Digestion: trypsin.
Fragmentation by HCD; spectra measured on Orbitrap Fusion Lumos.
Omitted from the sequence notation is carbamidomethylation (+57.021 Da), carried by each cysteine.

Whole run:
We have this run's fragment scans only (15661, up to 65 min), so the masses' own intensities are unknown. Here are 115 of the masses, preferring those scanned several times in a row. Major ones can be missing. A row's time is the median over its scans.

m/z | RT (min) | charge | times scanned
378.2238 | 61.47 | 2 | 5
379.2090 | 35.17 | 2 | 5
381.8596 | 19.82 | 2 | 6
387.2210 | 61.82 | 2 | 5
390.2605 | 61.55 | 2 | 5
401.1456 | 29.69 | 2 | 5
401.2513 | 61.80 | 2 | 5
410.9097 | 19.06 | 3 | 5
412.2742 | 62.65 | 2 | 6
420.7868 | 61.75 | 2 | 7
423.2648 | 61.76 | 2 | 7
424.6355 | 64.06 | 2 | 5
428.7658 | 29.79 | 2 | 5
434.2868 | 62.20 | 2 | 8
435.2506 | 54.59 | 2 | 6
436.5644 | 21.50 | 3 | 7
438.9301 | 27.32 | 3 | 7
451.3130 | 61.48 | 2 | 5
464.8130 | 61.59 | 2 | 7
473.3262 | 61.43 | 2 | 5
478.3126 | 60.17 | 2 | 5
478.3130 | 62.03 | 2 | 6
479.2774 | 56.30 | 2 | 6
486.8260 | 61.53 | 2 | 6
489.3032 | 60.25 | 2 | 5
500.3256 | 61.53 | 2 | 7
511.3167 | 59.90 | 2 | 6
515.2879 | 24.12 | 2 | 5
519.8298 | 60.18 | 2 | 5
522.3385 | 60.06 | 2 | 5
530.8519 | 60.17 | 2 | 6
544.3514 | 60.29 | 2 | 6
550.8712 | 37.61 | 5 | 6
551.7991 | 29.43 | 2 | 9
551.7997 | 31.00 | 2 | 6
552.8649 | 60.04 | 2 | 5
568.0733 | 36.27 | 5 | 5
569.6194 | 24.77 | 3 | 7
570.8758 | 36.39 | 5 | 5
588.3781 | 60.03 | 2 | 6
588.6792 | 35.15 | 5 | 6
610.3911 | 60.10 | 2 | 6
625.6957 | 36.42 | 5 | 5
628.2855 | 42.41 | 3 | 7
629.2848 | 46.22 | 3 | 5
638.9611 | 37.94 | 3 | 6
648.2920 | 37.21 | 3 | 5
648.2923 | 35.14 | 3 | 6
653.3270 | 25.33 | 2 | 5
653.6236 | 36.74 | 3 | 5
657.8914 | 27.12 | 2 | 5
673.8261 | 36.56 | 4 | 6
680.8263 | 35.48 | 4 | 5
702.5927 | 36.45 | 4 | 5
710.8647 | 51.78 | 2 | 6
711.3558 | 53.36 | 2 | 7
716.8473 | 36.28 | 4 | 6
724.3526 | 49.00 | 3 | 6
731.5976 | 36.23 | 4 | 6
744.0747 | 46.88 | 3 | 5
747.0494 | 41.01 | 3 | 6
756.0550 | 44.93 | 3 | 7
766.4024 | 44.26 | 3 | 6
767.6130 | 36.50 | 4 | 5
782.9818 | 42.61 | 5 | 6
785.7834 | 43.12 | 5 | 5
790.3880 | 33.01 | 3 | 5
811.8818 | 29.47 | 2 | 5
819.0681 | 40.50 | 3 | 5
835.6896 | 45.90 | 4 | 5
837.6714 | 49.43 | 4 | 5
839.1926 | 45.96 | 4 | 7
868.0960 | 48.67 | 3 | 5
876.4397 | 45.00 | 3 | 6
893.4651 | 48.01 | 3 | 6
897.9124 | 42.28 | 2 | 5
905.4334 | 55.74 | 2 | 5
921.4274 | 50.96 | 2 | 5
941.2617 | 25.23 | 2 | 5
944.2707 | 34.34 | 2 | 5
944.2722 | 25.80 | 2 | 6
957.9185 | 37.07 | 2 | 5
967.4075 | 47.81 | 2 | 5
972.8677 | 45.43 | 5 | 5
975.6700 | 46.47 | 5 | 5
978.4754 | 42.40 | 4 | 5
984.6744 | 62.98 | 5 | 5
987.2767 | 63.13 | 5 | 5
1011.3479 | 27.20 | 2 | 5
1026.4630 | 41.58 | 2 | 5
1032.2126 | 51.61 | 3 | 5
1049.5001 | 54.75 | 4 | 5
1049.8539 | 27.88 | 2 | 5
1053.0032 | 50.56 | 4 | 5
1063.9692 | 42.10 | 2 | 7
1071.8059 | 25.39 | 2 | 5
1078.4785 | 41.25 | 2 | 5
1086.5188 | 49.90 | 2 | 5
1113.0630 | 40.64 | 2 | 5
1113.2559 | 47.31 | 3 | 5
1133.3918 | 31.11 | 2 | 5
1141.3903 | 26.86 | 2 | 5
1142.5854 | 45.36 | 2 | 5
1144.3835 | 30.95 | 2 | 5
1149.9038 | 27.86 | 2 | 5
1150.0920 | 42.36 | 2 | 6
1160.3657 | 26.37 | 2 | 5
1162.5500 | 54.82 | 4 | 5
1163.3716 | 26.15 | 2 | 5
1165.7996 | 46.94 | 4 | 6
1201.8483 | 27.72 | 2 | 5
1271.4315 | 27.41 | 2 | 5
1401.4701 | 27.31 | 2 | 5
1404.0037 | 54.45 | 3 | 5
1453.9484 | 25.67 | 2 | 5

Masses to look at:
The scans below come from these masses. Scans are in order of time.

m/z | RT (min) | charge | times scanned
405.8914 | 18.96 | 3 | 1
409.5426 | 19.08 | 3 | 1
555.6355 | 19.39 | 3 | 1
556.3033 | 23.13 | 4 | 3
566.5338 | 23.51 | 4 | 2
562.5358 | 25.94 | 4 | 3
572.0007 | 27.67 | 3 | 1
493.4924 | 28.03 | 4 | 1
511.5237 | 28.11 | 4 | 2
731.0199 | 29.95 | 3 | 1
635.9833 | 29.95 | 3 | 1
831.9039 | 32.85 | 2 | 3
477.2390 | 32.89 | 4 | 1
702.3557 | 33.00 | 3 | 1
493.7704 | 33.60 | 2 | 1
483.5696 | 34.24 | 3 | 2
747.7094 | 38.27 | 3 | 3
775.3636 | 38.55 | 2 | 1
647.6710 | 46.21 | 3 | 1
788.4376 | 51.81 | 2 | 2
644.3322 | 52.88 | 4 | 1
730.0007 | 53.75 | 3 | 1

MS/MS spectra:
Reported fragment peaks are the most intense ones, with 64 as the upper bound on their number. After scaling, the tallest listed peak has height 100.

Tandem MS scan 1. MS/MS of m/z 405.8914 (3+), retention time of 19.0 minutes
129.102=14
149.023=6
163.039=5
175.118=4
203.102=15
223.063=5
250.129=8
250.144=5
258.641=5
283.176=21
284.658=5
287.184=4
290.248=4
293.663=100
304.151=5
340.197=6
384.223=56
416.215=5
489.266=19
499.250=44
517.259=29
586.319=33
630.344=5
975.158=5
Candidate: KSEATIPGKTPS (very high)
Ions assigned:
129.102=14 <?>
149.023=6 <?>
163.039=5 <?>
175.118=4 <?>
203.102=15 <y2>
223.063=5 <?>
250.129=8 <b5-H2O^2+>
250.144=5 <?>
258.641=5 <?>
283.176=21 <internal PGK>
284.658=5 <y6-H2O^2+>
287.184=4 <?>
290.248=4 <?>
293.663=100 <y6^2+>
304.151=5 <y3>
340.197=6 <?>
384.223=56 <internal PGKT>
416.215=5 <b4>
489.266=19 <y5>
499.250=44 <b5-H2O>
517.259=29 <b5>
586.319=33 <y6>
630.344=5 <b6>
975.158=5 <?>

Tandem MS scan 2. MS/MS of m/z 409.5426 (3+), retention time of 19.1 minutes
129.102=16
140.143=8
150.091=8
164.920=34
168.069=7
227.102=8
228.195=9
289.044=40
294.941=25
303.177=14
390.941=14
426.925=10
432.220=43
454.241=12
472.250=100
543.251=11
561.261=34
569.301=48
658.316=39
Candidate: RLSDPPEEAGR (very high)
Ions assigned:
129.102=16 <?>
140.143=8 <?>
150.091=8 <?>
164.920=34 <?>
168.069=7 <?>
227.102=8 <internal PE>
228.195=9 <?>
289.044=40 <?>
294.941=25 <?>
303.177=14 <y3>
390.941=14 <?>
426.925=10 <?>
432.220=43 <y4>
454.241=12 <b4-H2O>
472.250=100 <b4>
543.251=11 <y5-H2O>
561.261=34 <y5>
569.301=48 <b5>
658.316=39 <y6>

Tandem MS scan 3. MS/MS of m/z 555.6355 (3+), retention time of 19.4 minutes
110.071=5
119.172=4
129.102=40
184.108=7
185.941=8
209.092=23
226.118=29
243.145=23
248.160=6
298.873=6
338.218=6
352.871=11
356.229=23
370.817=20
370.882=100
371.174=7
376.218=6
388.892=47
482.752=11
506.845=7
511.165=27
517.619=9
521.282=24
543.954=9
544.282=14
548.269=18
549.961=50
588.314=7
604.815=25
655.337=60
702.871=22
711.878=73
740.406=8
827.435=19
Candidate: NKLTIMHSHINGATK (very high)
Ions assigned:
110.071=5 <imm(H)>
119.172=4 <?>
129.102=40 <y1-H2O>
184.108=7 <?>
185.941=8 <?>
209.092=23 <?>
226.118=29 <b2-NH3>
243.145=23 <b2>
248.160=6 <y2>
298.873=6 <?>
338.218=6 <b3-H2O>
352.871=11 <?>
356.229=23 <b3>
370.817=20 <?>
370.882=100 <?>
371.174=7 <?>
376.218=6 <y4>
388.892=47 <?>
482.752=11 <y9^2+>
506.845=7 <?>
511.165=27 <?>
517.619=9 <y14^3+>
521.282=24 <?>
543.954=9 <?>
544.282=14 <?>
548.269=18 <y10^2+>
549.961=50 <precursor-NH3^3+>
588.314=7 <b10^2+>
604.815=25 <y11^2+>
655.337=60 <y12^2+>
702.871=22 <y13-H2O^2+>
711.878=73 <y13^2+>
740.406=8 <y7>
827.435=19 <y8>

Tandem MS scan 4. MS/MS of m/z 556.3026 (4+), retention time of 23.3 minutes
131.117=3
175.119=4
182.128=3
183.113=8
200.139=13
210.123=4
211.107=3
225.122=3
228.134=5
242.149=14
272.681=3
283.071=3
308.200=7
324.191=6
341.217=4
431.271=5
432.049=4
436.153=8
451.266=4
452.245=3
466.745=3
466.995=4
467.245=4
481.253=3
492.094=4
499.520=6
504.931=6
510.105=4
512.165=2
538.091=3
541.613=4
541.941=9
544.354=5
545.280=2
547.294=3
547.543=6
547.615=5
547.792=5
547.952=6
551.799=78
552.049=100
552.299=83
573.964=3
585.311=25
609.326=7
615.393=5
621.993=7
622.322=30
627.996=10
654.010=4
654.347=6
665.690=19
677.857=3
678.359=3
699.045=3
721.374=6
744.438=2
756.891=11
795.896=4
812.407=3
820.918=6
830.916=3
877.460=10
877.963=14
Candidate: QVLQLQASHKESEEALQKR (very high)
Ions assigned:
131.117=3 <?>
175.119=4 <y1>
182.128=3 <?>
183.113=8 <?>
200.139=13 <a2>
210.123=4 <b2-H2O>
211.107=3 <b2-NH3>
225.122=3 <?>
228.134=5 <b2>
242.149=14 <internal LQ>
272.681=3 <y4^2+>
283.071=3 <?>
308.200=7 <y5^2+>
324.191=6 <b3-NH3>
341.217=4 <b3>
431.271=5 <y3>
432.049=4 <?>
436.153=8 <?>
451.266=4 <b4-H2O>
452.245=3 <?>
466.745=3 <?>
466.995=4 <?>
467.245=4 <?>
481.253=3 <y12^3+>
492.094=4 <?>
499.520=6 <y17^4+>
504.931=6 <y13^3+>
510.105=4 <?>
512.165=2 <?>
538.091=3 <?>
541.613=4 <?>
541.941=9 <?>
544.354=5 <y4>
545.280=2 <y9^2+>
547.294=3 <?>
547.543=6 <?>
547.615=5 <y14^3+>
547.792=5 <?>
547.952=6 <y14^3+ isotope>
551.799=78 <precursor-H2O^4+>
552.049=100 <precursor-NH3^4+>
552.299=83 <precursor-NH3^4+ isotope>
573.964=3 <?>
585.311=25 <y15^3+>
609.326=7 <y10^2+>
615.393=5 <y5>
621.993=7 <?>
622.322=30 <?>
627.996=10 <y16^3+>
654.010=4 <?>
654.347=6 <?>
665.690=19 <y17^3+>
677.857=3 <y11^2+>
678.359=3 <y11^2+ isotope>
699.045=3 <?>
721.374=6 <y12^2+>
744.438=2 <y6>
756.891=11 <y13^2+>
795.896=4 <b14-NH3^2+>
812.407=3 <y14-NH3^2+>
820.918=6 <y14^2+>
830.916=3 <b15-H2O^2+>
877.460=10 <y15^2+>
877.963=14 <y15^2+ isotope>

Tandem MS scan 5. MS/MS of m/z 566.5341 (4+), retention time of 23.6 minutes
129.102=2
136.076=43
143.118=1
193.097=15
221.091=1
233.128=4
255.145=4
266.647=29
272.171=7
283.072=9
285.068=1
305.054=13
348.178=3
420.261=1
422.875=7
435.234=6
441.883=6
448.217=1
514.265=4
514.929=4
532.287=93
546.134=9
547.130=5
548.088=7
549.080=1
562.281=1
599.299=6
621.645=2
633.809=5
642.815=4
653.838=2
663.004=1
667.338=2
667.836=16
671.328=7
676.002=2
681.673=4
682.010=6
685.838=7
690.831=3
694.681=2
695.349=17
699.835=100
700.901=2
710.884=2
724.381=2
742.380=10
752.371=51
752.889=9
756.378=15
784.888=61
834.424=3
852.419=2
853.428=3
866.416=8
Candidate: R[Dimethyl]GNM[Oxidation]PQR[Dimethyl]GGGGGSGGIGYPYPR (very low)
Ions assigned:
129.102=2 <?>
136.076=43 <imm(Y)>
143.118=1 <?>
193.097=15 <internal GY-CO>
221.091=1 <internal GY>
233.128=4 <?>
255.145=4 <y2-NH3>
266.647=29 <y4^2+>
272.171=7 <y2>
283.072=9 <?>
285.068=1 <?>
305.054=13 <?>
348.178=3 <y5^2+>
420.261=1 <?>
422.875=7 <?>
435.234=6 <y3>
441.883=6 <?>
448.217=1 <?>
514.265=4 <?>
514.929=4 <?>
532.287=93 <y4>
546.134=9 <?>
547.130=5 <?>
548.088=7 <?>
549.080=1 <?>
562.281=1 <y11^2+>
599.299=6 <b12^2+>
621.645=2 <?>
633.809=5 <b13-H2O^2+>
642.815=4 <b13^2+>
653.838=2 <?>
663.004=1 <?>
667.338=2 <?>
667.836=16 <?>
671.328=7 <b14^2+>
676.002=2 <?>
681.673=4 <?>
682.010=6 <?>
685.838=7 <?>
690.831=3 <b15-H2O^2+>
694.681=2 <?>
695.349=17 <y5>
699.835=100 <b15^2+>
700.901=2 <?>
710.884=2 <?>
724.381=2 <?>
742.380=10 <?>
752.371=51 <y6>
752.889=9 <?>
756.378=15 <b16^2+>
784.888=61 <b17^2+>
834.424=3 <?>
852.419=2 <?>
853.428=3 <?>
866.416=8 <b18^2+>

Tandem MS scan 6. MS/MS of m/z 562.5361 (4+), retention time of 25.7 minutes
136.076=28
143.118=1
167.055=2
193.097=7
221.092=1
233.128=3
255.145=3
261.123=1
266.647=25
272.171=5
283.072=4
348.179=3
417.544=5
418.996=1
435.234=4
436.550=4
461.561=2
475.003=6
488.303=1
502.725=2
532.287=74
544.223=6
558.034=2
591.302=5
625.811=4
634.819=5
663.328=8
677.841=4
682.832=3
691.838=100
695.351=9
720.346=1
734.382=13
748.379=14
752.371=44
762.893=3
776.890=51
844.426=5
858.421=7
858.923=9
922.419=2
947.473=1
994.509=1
Candidate: R[Dimethyl]GNMPQR[Dimethyl]GGGGGSGGIGYPYPR (very low)
Ions assigned:
136.076=28 <imm(Y)>
143.118=1 <?>
167.055=2 <?>
193.097=7 <internal GY-CO>
221.092=1 <internal GY>
233.128=3 <internal YP-CO>
255.145=3 <y2-NH3>
261.123=1 <internal YP>
266.647=25 <y4^2+>
272.171=5 <y2>
283.072=4 <?>
348.179=3 <y5^2+>
417.544=5 <?>
418.996=1 <?>
435.234=4 <y3>
436.550=4 <?>
461.561=2 <b15^3+>
475.003=6 <?>
488.303=1 <?>
502.725=2 <?>
532.287=74 <y4>
544.223=6 <?>
558.034=2 <precursor-H2O^4+>
591.302=5 <b12^2+>
625.811=4 <b13-H2O^2+>
634.819=5 <b13^2+>
663.328=8 <b14^2+>
677.841=4 <?>
682.832=3 <b15-H2O^2+>
691.838=100 <b15^2+>
695.351=9 <y5>
720.346=1 <?>
734.382=13 <?>
748.379=14 <b16^2+>
752.371=44 <y6>
762.893=3 <?>
776.890=51 <b17^2+>
844.426=5 <?>
858.421=7 <b18^2+>
858.923=9 <b18^2+ isotope>
922.419=2 <?>
947.473=1 <?>
994.509=1 <?>

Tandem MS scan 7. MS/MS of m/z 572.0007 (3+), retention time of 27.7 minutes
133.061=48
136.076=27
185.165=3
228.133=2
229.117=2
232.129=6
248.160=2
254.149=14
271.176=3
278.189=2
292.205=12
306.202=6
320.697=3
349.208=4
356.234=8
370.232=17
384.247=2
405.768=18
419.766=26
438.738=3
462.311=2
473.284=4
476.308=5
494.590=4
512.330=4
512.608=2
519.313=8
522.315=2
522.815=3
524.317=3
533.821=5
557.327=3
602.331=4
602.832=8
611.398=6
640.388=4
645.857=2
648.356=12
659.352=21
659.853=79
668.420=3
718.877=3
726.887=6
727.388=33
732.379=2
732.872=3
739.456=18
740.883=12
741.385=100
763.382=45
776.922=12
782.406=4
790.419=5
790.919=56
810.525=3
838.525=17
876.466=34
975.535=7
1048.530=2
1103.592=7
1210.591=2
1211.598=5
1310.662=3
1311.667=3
Candidate: KRQVVGAVIDEGLTTK (very high)
Ions assigned:
133.061=48 <?>
136.076=27 <?>
185.165=3 <?>
228.133=2 <internal VGA>
229.117=2 <?>
232.129=6 <?>
248.160=2 <y2>
254.149=14 <?>
271.176=3 <?>
278.189=2 <?>
292.205=12 <?>
306.202=6 <b5^2+>
320.697=3 <?>
349.208=4 <y3>
356.234=8 <?>
370.232=17 <b7^2+>
384.247=2 <?>
405.768=18 <?>
419.766=26 <b8^2+>
438.738=3 <y8^2+>
462.311=2 <?>
473.284=4 <?>
476.308=5 <b9^2+>
494.590=4 <?>
512.330=4 <b4>
512.608=2 <?>
519.313=8 <y5>
522.315=2 <?>
522.815=3 <?>
524.317=3 <?>
533.821=5 <b10^2+>
557.327=3 <?>
602.331=4 <?>
602.832=8 <?>
611.398=6 <b5>
640.388=4 <?>
645.857=2 <?>
648.356=12 <y6>
659.352=21 <?>
659.853=79 <?>
668.420=3 <b6>
718.877=3 <?>
726.887=6 <?>
727.388=33 <?>
732.379=2 <?>
732.872=3 <?>
739.456=18 <b7>
740.883=12 <?>
741.385=100 <?>
763.382=45 <y7>
776.922=12 <?>
782.406=4 <?>
790.419=5 <?>
790.919=56 <?>
810.525=3 <a8>
838.525=17 <b8>
876.466=34 <y8>
975.535=7 <y9>
1048.530=2 <?>
1103.592=7 <y11>
1210.591=2 <?>
1211.598=5 <?>
1310.662=3 <?>
1311.667=3 <?>

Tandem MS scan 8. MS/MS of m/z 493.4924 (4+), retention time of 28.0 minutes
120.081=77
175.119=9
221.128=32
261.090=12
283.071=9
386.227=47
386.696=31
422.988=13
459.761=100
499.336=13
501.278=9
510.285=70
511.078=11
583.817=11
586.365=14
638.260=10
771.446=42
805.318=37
Candidate: KEESEDSFTFGQSPVKR (high)
Ions assigned:
120.081=77 <imm(F)>
175.119=9 <y1>
221.128=32 <?>
261.090=12 <?>
283.071=9 <?>
386.227=47 <y7^2+>
386.696=31 <?>
422.988=13 <?>
459.761=100 <y8^2+>
499.336=13 <y4>
501.278=9 <y9-H2O^2+>
510.285=70 <y9^2+>
511.078=11 <?>
583.817=11 <y10^2+>
586.365=14 <y5>
638.260=10 <?>
771.446=42 <y7>
805.318=37 <b7>

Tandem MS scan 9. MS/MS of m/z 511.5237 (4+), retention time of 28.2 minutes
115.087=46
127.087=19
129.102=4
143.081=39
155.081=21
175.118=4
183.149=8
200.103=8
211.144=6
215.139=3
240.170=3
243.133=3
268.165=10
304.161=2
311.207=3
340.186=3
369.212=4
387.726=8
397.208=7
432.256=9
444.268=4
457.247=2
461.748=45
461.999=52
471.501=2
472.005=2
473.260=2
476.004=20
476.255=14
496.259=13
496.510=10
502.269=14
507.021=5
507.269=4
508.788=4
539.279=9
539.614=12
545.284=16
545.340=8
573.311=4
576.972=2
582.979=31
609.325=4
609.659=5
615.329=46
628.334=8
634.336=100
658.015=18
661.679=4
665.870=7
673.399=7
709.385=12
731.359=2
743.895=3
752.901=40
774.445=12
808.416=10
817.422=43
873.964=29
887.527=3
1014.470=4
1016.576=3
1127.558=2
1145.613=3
Candidate: AAGPLESSGKEEITQLKER (very high)
Ions assigned:
115.087=46 <a2>
127.087=19 <internal GP-CO>
129.102=4 <?>
143.081=39 <b2>
155.081=21 <internal GP>
175.118=4 <y1>
183.149=8 <internal PL-CO>
200.103=8 <b3>
211.144=6 <internal PL>
215.139=3 <internal IT>
240.170=3 <?>
243.133=3 <internal LE>
268.165=10 <internal GPL>
304.161=2 <y2>
311.207=3 <?>
340.186=3 <internal PLE>
369.212=4 <?>
387.726=8 <y6^2+>
397.208=7 <internal GPLE>
432.256=9 <y3>
444.268=4 <y7^2+>
457.247=2 <?>
461.748=45 <y16^4+>
461.999=52 <y16^4+ isotope>
471.501=2 <?>
472.005=2 <?>
473.260=2 <y12^3+>
476.004=20 <y17^4+>
476.255=14 <y17^4+ isotope>
496.259=13 <?>
496.510=10 <?>
502.269=14 <y13^3+>
507.021=5 <precursor-H2O^4+>
507.269=4 <precursor-NH3^4+>
508.788=4 <y8^2+>
539.279=9 <b6>
539.614=12 <?>
545.284=16 <y14^3+>
545.340=8 <y4>
573.311=4 <y9^2+>
576.972=2 <?>
582.979=31 <y15^3+>
609.325=4 <?>
609.659=5 <?>
615.329=46 <y16^3+>
628.334=8 <?>
634.336=100 <y17^3+>
658.015=18 <y18^3+>
661.679=4 <?>
665.870=7 <y11^2+>
673.399=7 <y5>
709.385=12 <y12^2+>
731.359=2 <?>
743.895=3 <y13-H2O^2+>
752.901=40 <y13^2+>
774.445=12 <y6>
808.416=10 <y14-H2O^2+>
817.422=43 <y14^2+>
873.964=29 <y15^2+>
887.527=3 <y7>
1014.470=4 <?>
1016.576=3 <y8>
1127.558=2 <?>
1145.613=3 <y9>

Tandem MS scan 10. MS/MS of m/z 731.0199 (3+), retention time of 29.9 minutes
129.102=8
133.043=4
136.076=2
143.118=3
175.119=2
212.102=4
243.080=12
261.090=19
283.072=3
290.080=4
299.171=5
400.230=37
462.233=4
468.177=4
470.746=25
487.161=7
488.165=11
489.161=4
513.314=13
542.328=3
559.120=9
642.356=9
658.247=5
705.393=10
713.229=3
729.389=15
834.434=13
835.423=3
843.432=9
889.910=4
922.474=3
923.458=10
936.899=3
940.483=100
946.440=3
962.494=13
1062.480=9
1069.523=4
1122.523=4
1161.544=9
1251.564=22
Candidate: KLSVNYEQCEPNSELPQR (very high)
Ions assigned:
129.102=8 <?>
133.043=4 <imm(C(cam))>
136.076=2 <imm(Y)>
143.118=3 <?>
175.119=2 <y1>
212.102=4 <internal PN>
243.080=12 <?>
261.090=19 <?>
283.072=3 <?>
290.080=4 <internal CE>
299.171=5 <?>
400.230=37 <y3>
462.233=4 <y8-NH3^2+>
468.177=4 <?>
470.746=25 <y8^2+>
487.161=7 <?>
488.165=11 <?>
489.161=4 <?>
513.314=13 <y4>
542.328=3 <b5>
559.120=9 <?>
642.356=9 <y5>
658.247=5 <?>
705.393=10 <b6>
713.229=3 <?>
729.389=15 <y6>
834.434=13 <b7>
835.423=3 <?>
843.432=9 <y7>
889.910=4 <?>
922.474=3 <y8-H2O>
923.458=10 <y8-NH3>
936.899=3 <?>
940.483=100 <y8>
946.440=3 <?>
962.494=13 <b8>
1062.480=9 <?>
1069.523=4 <y9>
1122.523=4 <b9>
1161.544=9 <?>
1251.564=22 <b10>

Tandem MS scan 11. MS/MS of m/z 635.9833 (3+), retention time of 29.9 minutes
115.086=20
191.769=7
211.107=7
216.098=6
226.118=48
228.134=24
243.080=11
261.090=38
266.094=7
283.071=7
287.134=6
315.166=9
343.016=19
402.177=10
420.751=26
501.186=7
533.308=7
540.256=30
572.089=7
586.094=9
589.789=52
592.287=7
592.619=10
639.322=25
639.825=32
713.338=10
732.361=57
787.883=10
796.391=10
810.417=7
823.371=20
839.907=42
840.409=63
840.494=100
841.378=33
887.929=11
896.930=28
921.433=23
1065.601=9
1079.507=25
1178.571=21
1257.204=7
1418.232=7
Candidate: INSQWVVSAAHCYKSR (very high)
Ions assigned:
115.086=20 <?>
191.769=7 <?>
211.107=7 <b2-NH3>
216.098=6 <internal SQ>
226.118=48 <?>
228.134=24 <b2>
243.080=11 <?>
261.090=38 <?>
266.094=7 <?>
283.071=7 <?>
287.134=6 <?>
315.166=9 <b3>
343.016=19 <?>
402.177=10 <internal SQW>
420.751=26 <?>
501.186=7 <?>
533.308=7 <?>
540.256=30 <y9^2+>
572.089=7 <?>
586.094=9 <?>
589.789=52 <y10^2+>
592.287=7 <?>
592.619=10 <?>
639.322=25 <y11^2+>
639.825=32 <y11^2+ isotope>
713.338=10 <y5>
732.361=57 <y12^2+>
787.883=10 <y13-NH3^2+>
796.391=10 <y13^2+>
810.417=7 <b7-NH3>
823.371=20 <?>
839.907=42 <y14^2+>
840.409=63 <y14^2+ isotope>
840.494=100 <?>
841.378=33 <?>
887.929=11 <y15-H2O^2+>
896.930=28 <y15^2+>
921.433=23 <y7>
1065.601=9 <?>
1079.507=25 <y9>
1178.571=21 <y10>
1257.204=7 <?>
1418.232=7 <?>

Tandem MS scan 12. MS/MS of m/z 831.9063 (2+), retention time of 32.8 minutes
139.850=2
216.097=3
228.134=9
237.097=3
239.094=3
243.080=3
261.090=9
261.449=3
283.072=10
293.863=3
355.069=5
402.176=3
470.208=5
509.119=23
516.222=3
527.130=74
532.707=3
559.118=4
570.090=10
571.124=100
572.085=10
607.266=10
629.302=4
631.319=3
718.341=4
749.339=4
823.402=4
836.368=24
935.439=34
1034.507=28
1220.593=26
Relative to scan 11, this peptide measures about 243.13 Da lighter. Recurring here: that scan's b2. Shifted by that mass, divided by the ion's charge: that scan's y5 to 470.208 (y3 here), y9 to 836.368 (y7 here), y10 to 935.439 (y8 here), y14^2+ to 718.341 (y12^2+ here).
Candidate: INSQWVVSAAHCYK (very high)
Ions assigned:
139.850=2 <?>
216.097=3 <?>
228.134=9 <b2>
237.097=3 <?>
239.094=3 <?>
243.080=3 <?>
261.090=9 <?>
261.449=3 <?>
283.072=10 <?>
293.863=3 <?>
355.069=5 <?>
402.176=3 <internal SQW>
470.208=5 <y3>
509.119=23 <?>
516.222=3 <internal NSQW>
527.130=74 <?>
532.707=3 <?>
559.118=4 <?>
570.090=10 <?>
571.124=100 <?>
572.085=10 <?>
607.266=10 <y4>
629.302=4 <b5>
631.319=3 <?>
718.341=4 <y12^2+>
749.339=4 <y6>
823.402=4 <?>
836.368=24 <y7>
935.439=34 <y8>
1034.507=28 <y9>
1220.593=26 <y10>

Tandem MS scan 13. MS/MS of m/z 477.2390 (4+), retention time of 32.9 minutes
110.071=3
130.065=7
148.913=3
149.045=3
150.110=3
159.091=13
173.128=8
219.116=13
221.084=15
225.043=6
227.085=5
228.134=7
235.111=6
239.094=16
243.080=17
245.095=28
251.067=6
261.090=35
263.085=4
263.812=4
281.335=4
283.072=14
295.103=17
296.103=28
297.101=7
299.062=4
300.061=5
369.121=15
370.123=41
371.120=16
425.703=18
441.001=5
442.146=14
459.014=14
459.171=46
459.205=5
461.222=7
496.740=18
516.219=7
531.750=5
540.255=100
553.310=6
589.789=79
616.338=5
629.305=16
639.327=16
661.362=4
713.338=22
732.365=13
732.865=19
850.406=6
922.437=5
The same neutral mass as scan 11, at another charge, but 3 min later. Shared peaks include that scan's b2, y5, y9^2+, y10^2+, y11^2+ and y12^2+.
Candidate: INSQWVVSAAHCYKSR (very high)
Ions assigned:
110.071=3 <imm(H)>
130.065=7 <?>
148.913=3 <?>
149.045=3 <?>
150.110=3 <?>
159.091=13 <imm(W)>
173.128=8 <?>
219.116=13 <?>
221.084=15 <?>
225.043=6 <?>
227.085=5 <?>
228.134=7 <b2>
235.111=6 <?>
239.094=16 <?>
243.080=17 <?>
245.095=28 <?>
251.067=6 <?>
261.090=35 <?>
263.085=4 <?>
263.812=4 <?>
281.335=4 <?>
283.072=14 <?>
295.103=17 <?>
296.103=28 <?>
297.101=7 <?>
299.062=4 <?>
300.061=5 <?>
369.121=15 <?>
370.123=41 <?>
371.120=16 <?>
425.703=18 <y6^2+>
441.001=5 <?>
442.146=14 <?>
459.014=14 <?>
459.171=46 <?>
459.205=5 <?>
461.222=7 <y7^2+>
496.740=18 <y8^2+>
516.219=7 <internal NSQW>
531.750=5 <?>
540.255=100 <y9^2+>
553.310=6 <y4>
589.789=79 <y10^2+>
616.338=5 <?>
629.305=16 <b5>
639.327=16 <y11^2+>
661.362=4 <?>
713.338=22 <y5>
732.365=13 <y12^2+>
732.865=19 <y12^2+ isotope>
850.406=6 <y6>
922.437=5 <?>

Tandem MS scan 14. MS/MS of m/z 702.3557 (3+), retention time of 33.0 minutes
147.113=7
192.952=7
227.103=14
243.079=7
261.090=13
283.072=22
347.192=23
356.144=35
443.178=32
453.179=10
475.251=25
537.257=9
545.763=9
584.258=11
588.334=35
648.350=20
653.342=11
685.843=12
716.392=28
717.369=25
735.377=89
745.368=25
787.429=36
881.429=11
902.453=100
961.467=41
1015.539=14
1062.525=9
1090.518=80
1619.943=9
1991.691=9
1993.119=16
Candidate: VRQYTSPEEIDAQLQAEK (very high)
Ions assigned:
147.113=7 <y1>
192.952=7 <?>
227.103=14 <internal PE>
243.079=7 <?>
261.090=13 <?>
283.072=22 <?>
347.192=23 <y3>
356.144=35 <internal PEE>
443.178=32 <internal SPEE>
453.179=10 <?>
475.251=25 <y4>
537.257=9 <?>
545.763=9 <b9^2+>
584.258=11 <internal PEEID>
588.334=35 <y5>
648.350=20 <b5>
653.342=11 <?>
685.843=12 <y12^2+>
716.392=28 <y6>
717.369=25 <b6-H2O>
735.377=89 <b6>
745.368=25 <?>
787.429=36 <y7>
881.429=11 <?>
902.453=100 <y8>
961.467=41 <b8>
1015.539=14 <y9>
1062.525=9 <a9>
1090.518=80 <b9>
1619.943=9 <?>
1991.691=9 <?>
1993.119=16 <?>

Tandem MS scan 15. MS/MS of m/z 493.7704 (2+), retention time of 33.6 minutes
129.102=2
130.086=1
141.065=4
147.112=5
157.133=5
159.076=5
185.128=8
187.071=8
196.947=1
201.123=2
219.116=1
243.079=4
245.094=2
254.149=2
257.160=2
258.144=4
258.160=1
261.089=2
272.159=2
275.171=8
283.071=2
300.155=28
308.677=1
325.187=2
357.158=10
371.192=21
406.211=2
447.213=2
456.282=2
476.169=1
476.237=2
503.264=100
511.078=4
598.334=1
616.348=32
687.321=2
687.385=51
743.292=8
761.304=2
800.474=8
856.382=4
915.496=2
Candidate: ADIAIPMQK (very high)
Ions assigned:
129.102=2 <y1-H2O>
130.086=1 <y1-NH3>
141.065=4 <?>
147.112=5 <y1>
157.133=5 <internal IA-CO>
159.076=5 <a2>
185.128=8 <internal IA>
187.071=8 <b2>
196.947=1 <?>
201.123=2 <?>
219.116=1 <?>
243.079=4 <?>
245.094=2 <?>
254.149=2 <?>
257.160=2 <y2-H2O>
258.144=4 <y2-NH3>
258.160=1 <?>
261.089=2 <?>
272.159=2 <a3>
275.171=8 <y2>
283.071=2 <?>
300.155=28 <b3>
308.677=1 <y5^2+>
325.187=2 <?>
357.158=10 <internal PMQ>
371.192=21 <b4>
406.211=2 <y3>
447.213=2 <?>
456.282=2 <?>
476.169=1 <?>
476.237=2 <?>
503.264=100 <y4>
511.078=4 <?>
598.334=1 <?>
616.348=32 <y5>
687.321=2 <?>
687.385=51 <y6>
743.292=8 <?>
761.304=2 <?>
800.474=8 <y7>
856.382=4 <?>
915.496=2 <y8>

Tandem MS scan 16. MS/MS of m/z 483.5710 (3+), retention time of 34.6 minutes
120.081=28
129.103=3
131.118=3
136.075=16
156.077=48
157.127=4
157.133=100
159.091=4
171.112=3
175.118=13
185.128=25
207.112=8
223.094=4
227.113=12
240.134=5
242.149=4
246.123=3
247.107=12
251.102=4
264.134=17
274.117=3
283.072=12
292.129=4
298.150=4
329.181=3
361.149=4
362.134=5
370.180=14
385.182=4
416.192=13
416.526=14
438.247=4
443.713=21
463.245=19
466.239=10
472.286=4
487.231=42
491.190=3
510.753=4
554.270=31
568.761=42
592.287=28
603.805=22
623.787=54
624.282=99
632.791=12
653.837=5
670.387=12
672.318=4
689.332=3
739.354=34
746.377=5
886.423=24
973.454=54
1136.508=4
Candidate: ALQYSFFECKR (very high)
Ions assigned:
120.081=28 <imm(F)>
129.103=3 <?>
131.118=3 <?>
136.075=16 <imm(Y)>
156.077=48 <?>
157.127=4 <?>
157.133=100 <a2>
159.091=4 <?>
171.112=3 <?>
175.118=13 <y1>
185.128=25 <b2>
207.112=8 <?>
223.094=4 <?>
227.113=12 <?>
240.134=5 <?>
242.149=4 <internal LQ>
246.123=3 <?>
247.107=12 <?>
251.102=4 <internal YS>
264.134=17 <internal QY-CO>
274.117=3 <?>
283.072=12 <?>
292.129=4 <internal QY>
298.150=4 <?>
329.181=3 <?>
361.149=4 <?>
362.134=5 <?>
370.180=14 <y5^2+>
385.182=4 <?>
416.192=13 <?>
416.526=14 <?>
438.247=4 <?>
443.713=21 <y6^2+>
463.245=19 <y3>
466.239=10 <?>
472.286=4 <?>
487.231=42 <y7^2+>
491.190=3 <?>
510.753=4 <?>
554.270=31 <?>
568.761=42 <y8^2+>
592.287=28 <y4>
603.805=22 <?>
623.787=54 <y9-H2O^2+>
624.282=99 <y9-NH3^2+>
632.791=12 <y9^2+>
653.837=5 <?>
670.387=12 <?>
672.318=4 <?>
689.332=3 <y10^2+>
739.354=34 <y5>
746.377=5 <?>
886.423=24 <y6>
973.454=54 <y7>
1136.508=4 <y8>

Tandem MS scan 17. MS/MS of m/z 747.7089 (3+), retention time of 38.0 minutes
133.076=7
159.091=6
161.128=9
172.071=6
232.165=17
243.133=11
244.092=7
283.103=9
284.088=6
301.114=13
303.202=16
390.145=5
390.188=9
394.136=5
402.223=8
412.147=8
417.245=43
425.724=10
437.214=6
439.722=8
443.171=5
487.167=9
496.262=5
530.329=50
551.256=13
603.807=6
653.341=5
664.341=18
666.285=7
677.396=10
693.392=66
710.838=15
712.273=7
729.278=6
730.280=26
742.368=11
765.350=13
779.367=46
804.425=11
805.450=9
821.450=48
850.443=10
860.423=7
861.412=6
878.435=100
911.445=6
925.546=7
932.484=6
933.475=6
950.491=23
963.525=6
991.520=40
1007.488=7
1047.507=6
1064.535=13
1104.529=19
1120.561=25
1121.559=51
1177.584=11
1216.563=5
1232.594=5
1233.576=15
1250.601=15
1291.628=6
Candidate: unknown

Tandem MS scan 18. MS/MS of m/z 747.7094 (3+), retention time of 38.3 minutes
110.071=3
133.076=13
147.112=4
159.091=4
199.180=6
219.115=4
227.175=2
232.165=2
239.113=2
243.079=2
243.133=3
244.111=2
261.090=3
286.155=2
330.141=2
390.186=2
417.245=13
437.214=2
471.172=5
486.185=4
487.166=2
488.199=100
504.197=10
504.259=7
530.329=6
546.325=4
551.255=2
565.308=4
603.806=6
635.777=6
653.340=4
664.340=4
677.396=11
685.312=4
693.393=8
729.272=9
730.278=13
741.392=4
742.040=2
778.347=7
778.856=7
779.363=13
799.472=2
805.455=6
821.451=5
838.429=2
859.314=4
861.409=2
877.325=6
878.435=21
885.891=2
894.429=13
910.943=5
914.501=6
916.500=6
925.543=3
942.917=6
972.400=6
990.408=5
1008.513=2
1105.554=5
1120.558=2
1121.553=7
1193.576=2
Candidate: none found

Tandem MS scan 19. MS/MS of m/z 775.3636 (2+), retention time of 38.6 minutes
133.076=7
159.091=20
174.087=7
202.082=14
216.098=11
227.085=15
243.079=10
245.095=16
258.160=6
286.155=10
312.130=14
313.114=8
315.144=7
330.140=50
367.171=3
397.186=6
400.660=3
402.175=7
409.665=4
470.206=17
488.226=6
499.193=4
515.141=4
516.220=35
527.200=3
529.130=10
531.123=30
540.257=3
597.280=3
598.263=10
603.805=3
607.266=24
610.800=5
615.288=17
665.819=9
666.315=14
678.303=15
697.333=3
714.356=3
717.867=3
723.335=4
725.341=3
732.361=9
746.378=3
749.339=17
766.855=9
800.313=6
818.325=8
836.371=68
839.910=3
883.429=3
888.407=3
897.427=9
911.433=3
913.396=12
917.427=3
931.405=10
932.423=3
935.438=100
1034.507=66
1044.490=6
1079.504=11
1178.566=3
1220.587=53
Against scan 12, this peptide measures about 113.09 Da lighter. Shared peaks include scan 12's y3, y4, y6, y7, y8, y9 and y10. Shifted by that mass: that scan's b5 to 516.220 (b4 here).
Candidate: NSQWVVSAAHCYK (very high)
Ions assigned:
133.076=7 <?>
159.091=20 <imm(W)>
174.087=7 <a2>
202.082=14 <b2>
216.098=11 <internal SQ>
227.085=15 <?>
243.079=10 <?>
245.095=16 <?>
258.160=6 <internal WV-CO>
286.155=10 <internal WV>
312.130=14 <b3-H2O>
313.114=8 <b3-NH3>
315.144=7 <internal QW>
330.140=50 <b3>
367.171=3 <internal SAAH>
397.186=6 <?>
400.660=3 <?>
402.175=7 <internal SQW>
409.665=4 <?>
470.206=17 <y3>
488.226=6 <a4>
499.193=4 <b4-NH3>
515.141=4 <?>
516.220=35 <b4>
527.200=3 <?>
529.130=10 <?>
531.123=30 <?>
540.257=3 <?>
597.280=3 <b5-H2O>
598.263=10 <b5-NH3>
603.805=3 <?>
607.266=24 <y4>
610.800=5 <y10^2+>
615.288=17 <b5>
665.819=9 <y11-H2O^2+>
666.315=14 <y11-NH3^2+>
678.303=15 <y5>
697.333=3 <b6-NH3>
714.356=3 <b6>
717.867=3 <?>
723.335=4 <?>
725.341=3 <?>
732.361=9 <?>
746.378=3 <?>
749.339=17 <y6>
766.855=9 <precursor-NH3^2+>
800.313=6 <?>
818.325=8 <?>
836.371=68 <y7>
839.910=3 <?>
883.429=3 <?>
888.407=3 <?>
897.427=9 <?>
911.433=3 <?>
913.396=12 <?>
917.427=3 <y8-H2O>
931.405=10 <?>
932.423=3 <?>
935.438=100 <y8>
1034.507=66 <y9>
1044.490=6 <?>
1079.504=11 <?>
1178.566=3 <?>
1220.587=53 <y10>

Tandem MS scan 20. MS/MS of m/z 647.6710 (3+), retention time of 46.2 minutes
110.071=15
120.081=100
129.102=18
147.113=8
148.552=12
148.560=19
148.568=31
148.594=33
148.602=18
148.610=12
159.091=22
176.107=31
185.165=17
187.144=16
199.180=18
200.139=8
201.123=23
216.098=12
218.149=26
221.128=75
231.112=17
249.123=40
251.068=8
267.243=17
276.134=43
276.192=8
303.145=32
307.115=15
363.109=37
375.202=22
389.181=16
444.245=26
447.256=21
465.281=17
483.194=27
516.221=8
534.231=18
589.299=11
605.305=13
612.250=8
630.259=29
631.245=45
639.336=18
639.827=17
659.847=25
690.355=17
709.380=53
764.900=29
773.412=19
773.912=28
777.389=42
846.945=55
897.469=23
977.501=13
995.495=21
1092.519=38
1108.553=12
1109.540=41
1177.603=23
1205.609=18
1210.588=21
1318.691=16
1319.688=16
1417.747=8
Candidate: FTFQVLIDEKEFPEAK (very high)
Ions assigned:
110.071=15 <?>
120.081=100 <imm(F)>
129.102=18 <y1-H2O>
147.113=8 <y1>
148.552=12 <?>
148.560=19 <?>
148.568=31 <?>
148.594=33 <?>
148.602=18 <?>
148.610=12 <?>
159.091=22 <?>
176.107=31 <?>
185.165=17 <?>
187.144=16 <?>
199.180=18 <?>
200.139=8 <y2-H2O>
201.123=23 <y2-NH3>
216.098=12 <?>
218.149=26 <y2>
221.128=75 <a2>
231.112=17 <b2-H2O>
249.123=40 <b2>
251.068=8 <?>
267.243=17 <?>
276.134=43 <internal FQ>
276.192=8 <?>
303.145=32 <?>
307.115=15 <?>
363.109=37 <?>
375.202=22 <internal FQV>
389.181=16 <?>
444.245=26 <y4>
447.256=21 <?>
465.281=17 <?>
483.194=27 <?>
516.221=8 <?>
534.231=18 <?>
589.299=11 <?>
605.305=13 <b5-H2O>
612.250=8 <?>
630.259=29 <?>
631.245=45 <?>
639.336=18 <?>
639.827=17 <?>
659.847=25 <y11^2+>
690.355=17 <?>
709.380=53 <y12^2+>
764.900=29 <y13-NH3^2+>
773.412=19 <y13^2+>
773.912=28 <y13^2+ isotope>
777.389=42 <?>
846.945=55 <y14^2+>
897.469=23 <y15^2+>
977.501=13 <y8>
995.495=21 <?>
1092.519=38 <y9>
1108.553=12 <?>
1109.540=41 <?>
1177.603=23 <?>
1205.609=18 <y10>
1210.588=21 <?>
1318.691=16 <y11>
1319.688=16 <y11 isotope>
1417.747=8 <y12>

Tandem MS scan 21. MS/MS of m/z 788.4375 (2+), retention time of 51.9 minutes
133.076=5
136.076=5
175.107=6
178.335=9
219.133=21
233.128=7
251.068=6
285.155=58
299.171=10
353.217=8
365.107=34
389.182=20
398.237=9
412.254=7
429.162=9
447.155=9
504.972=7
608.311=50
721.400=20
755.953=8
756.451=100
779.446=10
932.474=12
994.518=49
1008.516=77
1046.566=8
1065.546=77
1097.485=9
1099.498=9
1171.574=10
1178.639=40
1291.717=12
Candidate: VGQLLACLIGTQFR (high)
Ions assigned:
133.076=5 <?>
136.076=5 <?>
175.107=6 <?>
178.335=9 <?>
219.133=21 <?>
233.128=7 <?>
251.068=6 <?>
285.155=58 <b3>
299.171=10 <internal GQL>
353.217=8 <?>
365.107=34 <?>
389.182=20 <?>
398.237=9 <b4>
412.254=7 <internal GQLL>
429.162=9 <?>
447.155=9 <?>
504.972=7 <?>
608.311=50 <y5>
721.400=20 <y6>
755.953=8 <?>
756.451=100 <?>
779.446=10 <precursor-H2O^2+>
932.474=12 <?>
994.518=49 <y8>
1008.516=77 <?>
1046.566=8 <?>
1065.546=77 <y9>
1097.485=9 <?>
1099.498=9 <?>
1171.574=10 <?>
1178.639=40 <y10>
1291.717=12 <y11>

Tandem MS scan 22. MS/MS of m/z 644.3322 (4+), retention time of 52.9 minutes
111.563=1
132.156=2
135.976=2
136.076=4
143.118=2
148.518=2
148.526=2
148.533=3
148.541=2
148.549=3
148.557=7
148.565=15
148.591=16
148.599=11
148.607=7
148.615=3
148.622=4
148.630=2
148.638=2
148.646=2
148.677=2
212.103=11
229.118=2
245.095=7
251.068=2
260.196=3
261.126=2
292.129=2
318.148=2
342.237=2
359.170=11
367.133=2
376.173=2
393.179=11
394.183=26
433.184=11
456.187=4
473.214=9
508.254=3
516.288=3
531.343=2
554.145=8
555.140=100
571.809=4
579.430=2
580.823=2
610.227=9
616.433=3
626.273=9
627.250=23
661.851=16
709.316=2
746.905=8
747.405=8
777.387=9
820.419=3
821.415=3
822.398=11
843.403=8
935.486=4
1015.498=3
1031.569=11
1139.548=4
Candidate: IDLDHDLIM[Oxidation]GIYQGAADLKSELK (high)
Ions assigned:
111.563=1 <?>
132.156=2 <?>
135.976=2 <?>
136.076=4 <imm(Y)>
143.118=2 <?>
148.518=2 <?>
148.526=2 <?>
148.533=3 <?>
148.541=2 <?>
148.549=3 <?>
148.557=7 <?>
148.565=15 <?>
148.591=16 <?>
148.599=11 <?>
148.607=7 <?>
148.615=3 <?>
148.622=4 <?>
148.630=2 <?>
148.638=2 <?>
148.646=2 <?>
148.677=2 <?>
212.103=11 <?>
229.118=2 <b2>
245.095=7 <?>
251.068=2 <?>
260.196=3 <y2>
261.126=2 <?>
292.129=2 <?>
318.148=2 <?>
342.237=2 <?>
359.170=11 <?>
367.133=2 <?>
376.173=2 <?>
393.179=11 <?>
394.183=26 <?>
433.184=11 <?>
456.187=4 <?>
473.214=9 <?>
508.254=3 <?>
516.288=3 <y10^2+>
531.343=2 <?>
554.145=8 <?>
555.140=100 <?>
571.809=4 <y11-NH3^2+>
579.430=2 <?>
580.823=2 <?>
610.227=9 <?>
616.433=3 <?>
626.273=9 <?>
627.250=23 <?>
661.851=16 <y12^2+>
709.316=2 <b6>
746.905=8 <y14^2+>
747.405=8 <y14^2+ isotope>
777.387=9 <?>
820.419=3 <y15^2+>
821.415=3 <?>
822.398=11 <b7>
843.403=8 <?>
935.486=4 <b8>
1015.498=3 <?>
1031.569=11 <y10>
1139.548=4 <b10>

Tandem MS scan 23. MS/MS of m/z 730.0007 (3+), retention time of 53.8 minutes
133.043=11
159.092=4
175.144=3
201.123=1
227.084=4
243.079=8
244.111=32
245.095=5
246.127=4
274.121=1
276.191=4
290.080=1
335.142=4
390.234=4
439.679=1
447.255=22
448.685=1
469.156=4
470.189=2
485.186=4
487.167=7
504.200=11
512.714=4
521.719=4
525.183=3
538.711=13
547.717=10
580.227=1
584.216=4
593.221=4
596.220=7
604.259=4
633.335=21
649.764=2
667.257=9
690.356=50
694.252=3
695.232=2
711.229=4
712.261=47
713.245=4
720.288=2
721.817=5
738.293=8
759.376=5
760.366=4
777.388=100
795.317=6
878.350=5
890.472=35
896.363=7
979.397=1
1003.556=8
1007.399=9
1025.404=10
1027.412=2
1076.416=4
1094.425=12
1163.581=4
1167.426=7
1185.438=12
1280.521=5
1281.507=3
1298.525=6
Candidate: unknown

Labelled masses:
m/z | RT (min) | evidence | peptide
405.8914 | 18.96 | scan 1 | KSEATIPGKTPS
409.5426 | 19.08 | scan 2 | RLSDPPEEAGR
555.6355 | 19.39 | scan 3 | NKLTIMHSHINGATK
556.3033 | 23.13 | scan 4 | QVLQLQASHKESEEALQKR
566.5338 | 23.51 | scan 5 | R[Dimethyl]GNM[Oxidation]PQR[Dimethyl]GGGGGSGGIGYPYPR (only a guess)
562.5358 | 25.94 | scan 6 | R[Dimethyl]GNMPQR[Dimethyl]GGGGGSGGIGYPYPR (only a guess)
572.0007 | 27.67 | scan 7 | KRQVVGAVIDEGLTTK
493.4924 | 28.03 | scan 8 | KEESEDSFTFGQSPVKR
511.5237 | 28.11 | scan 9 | AAGPLESSGKEEITQLKER
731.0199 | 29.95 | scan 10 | KLSVNYEQCEPNSELPQR
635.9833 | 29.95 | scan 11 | INSQWVVSAAHCYKSR
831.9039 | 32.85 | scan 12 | INSQWVVSAAHCYK
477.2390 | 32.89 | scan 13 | INSQWVVSAAHCYKSR
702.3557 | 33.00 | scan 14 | VRQYTSPEEIDAQLQAEK
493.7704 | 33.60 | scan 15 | ADIAIPMQK
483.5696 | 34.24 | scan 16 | ALQYSFFECKR
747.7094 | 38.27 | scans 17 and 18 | unknown
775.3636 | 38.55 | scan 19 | NSQWVVSAAHCYK
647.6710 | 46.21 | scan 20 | FTFQVLIDEKEFPEAK
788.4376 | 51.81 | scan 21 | VGQLLACLIGTQFR
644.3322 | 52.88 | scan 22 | IDLDHDLIM[Oxidation]GIYQGAADLKSELK
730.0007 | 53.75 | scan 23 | unknown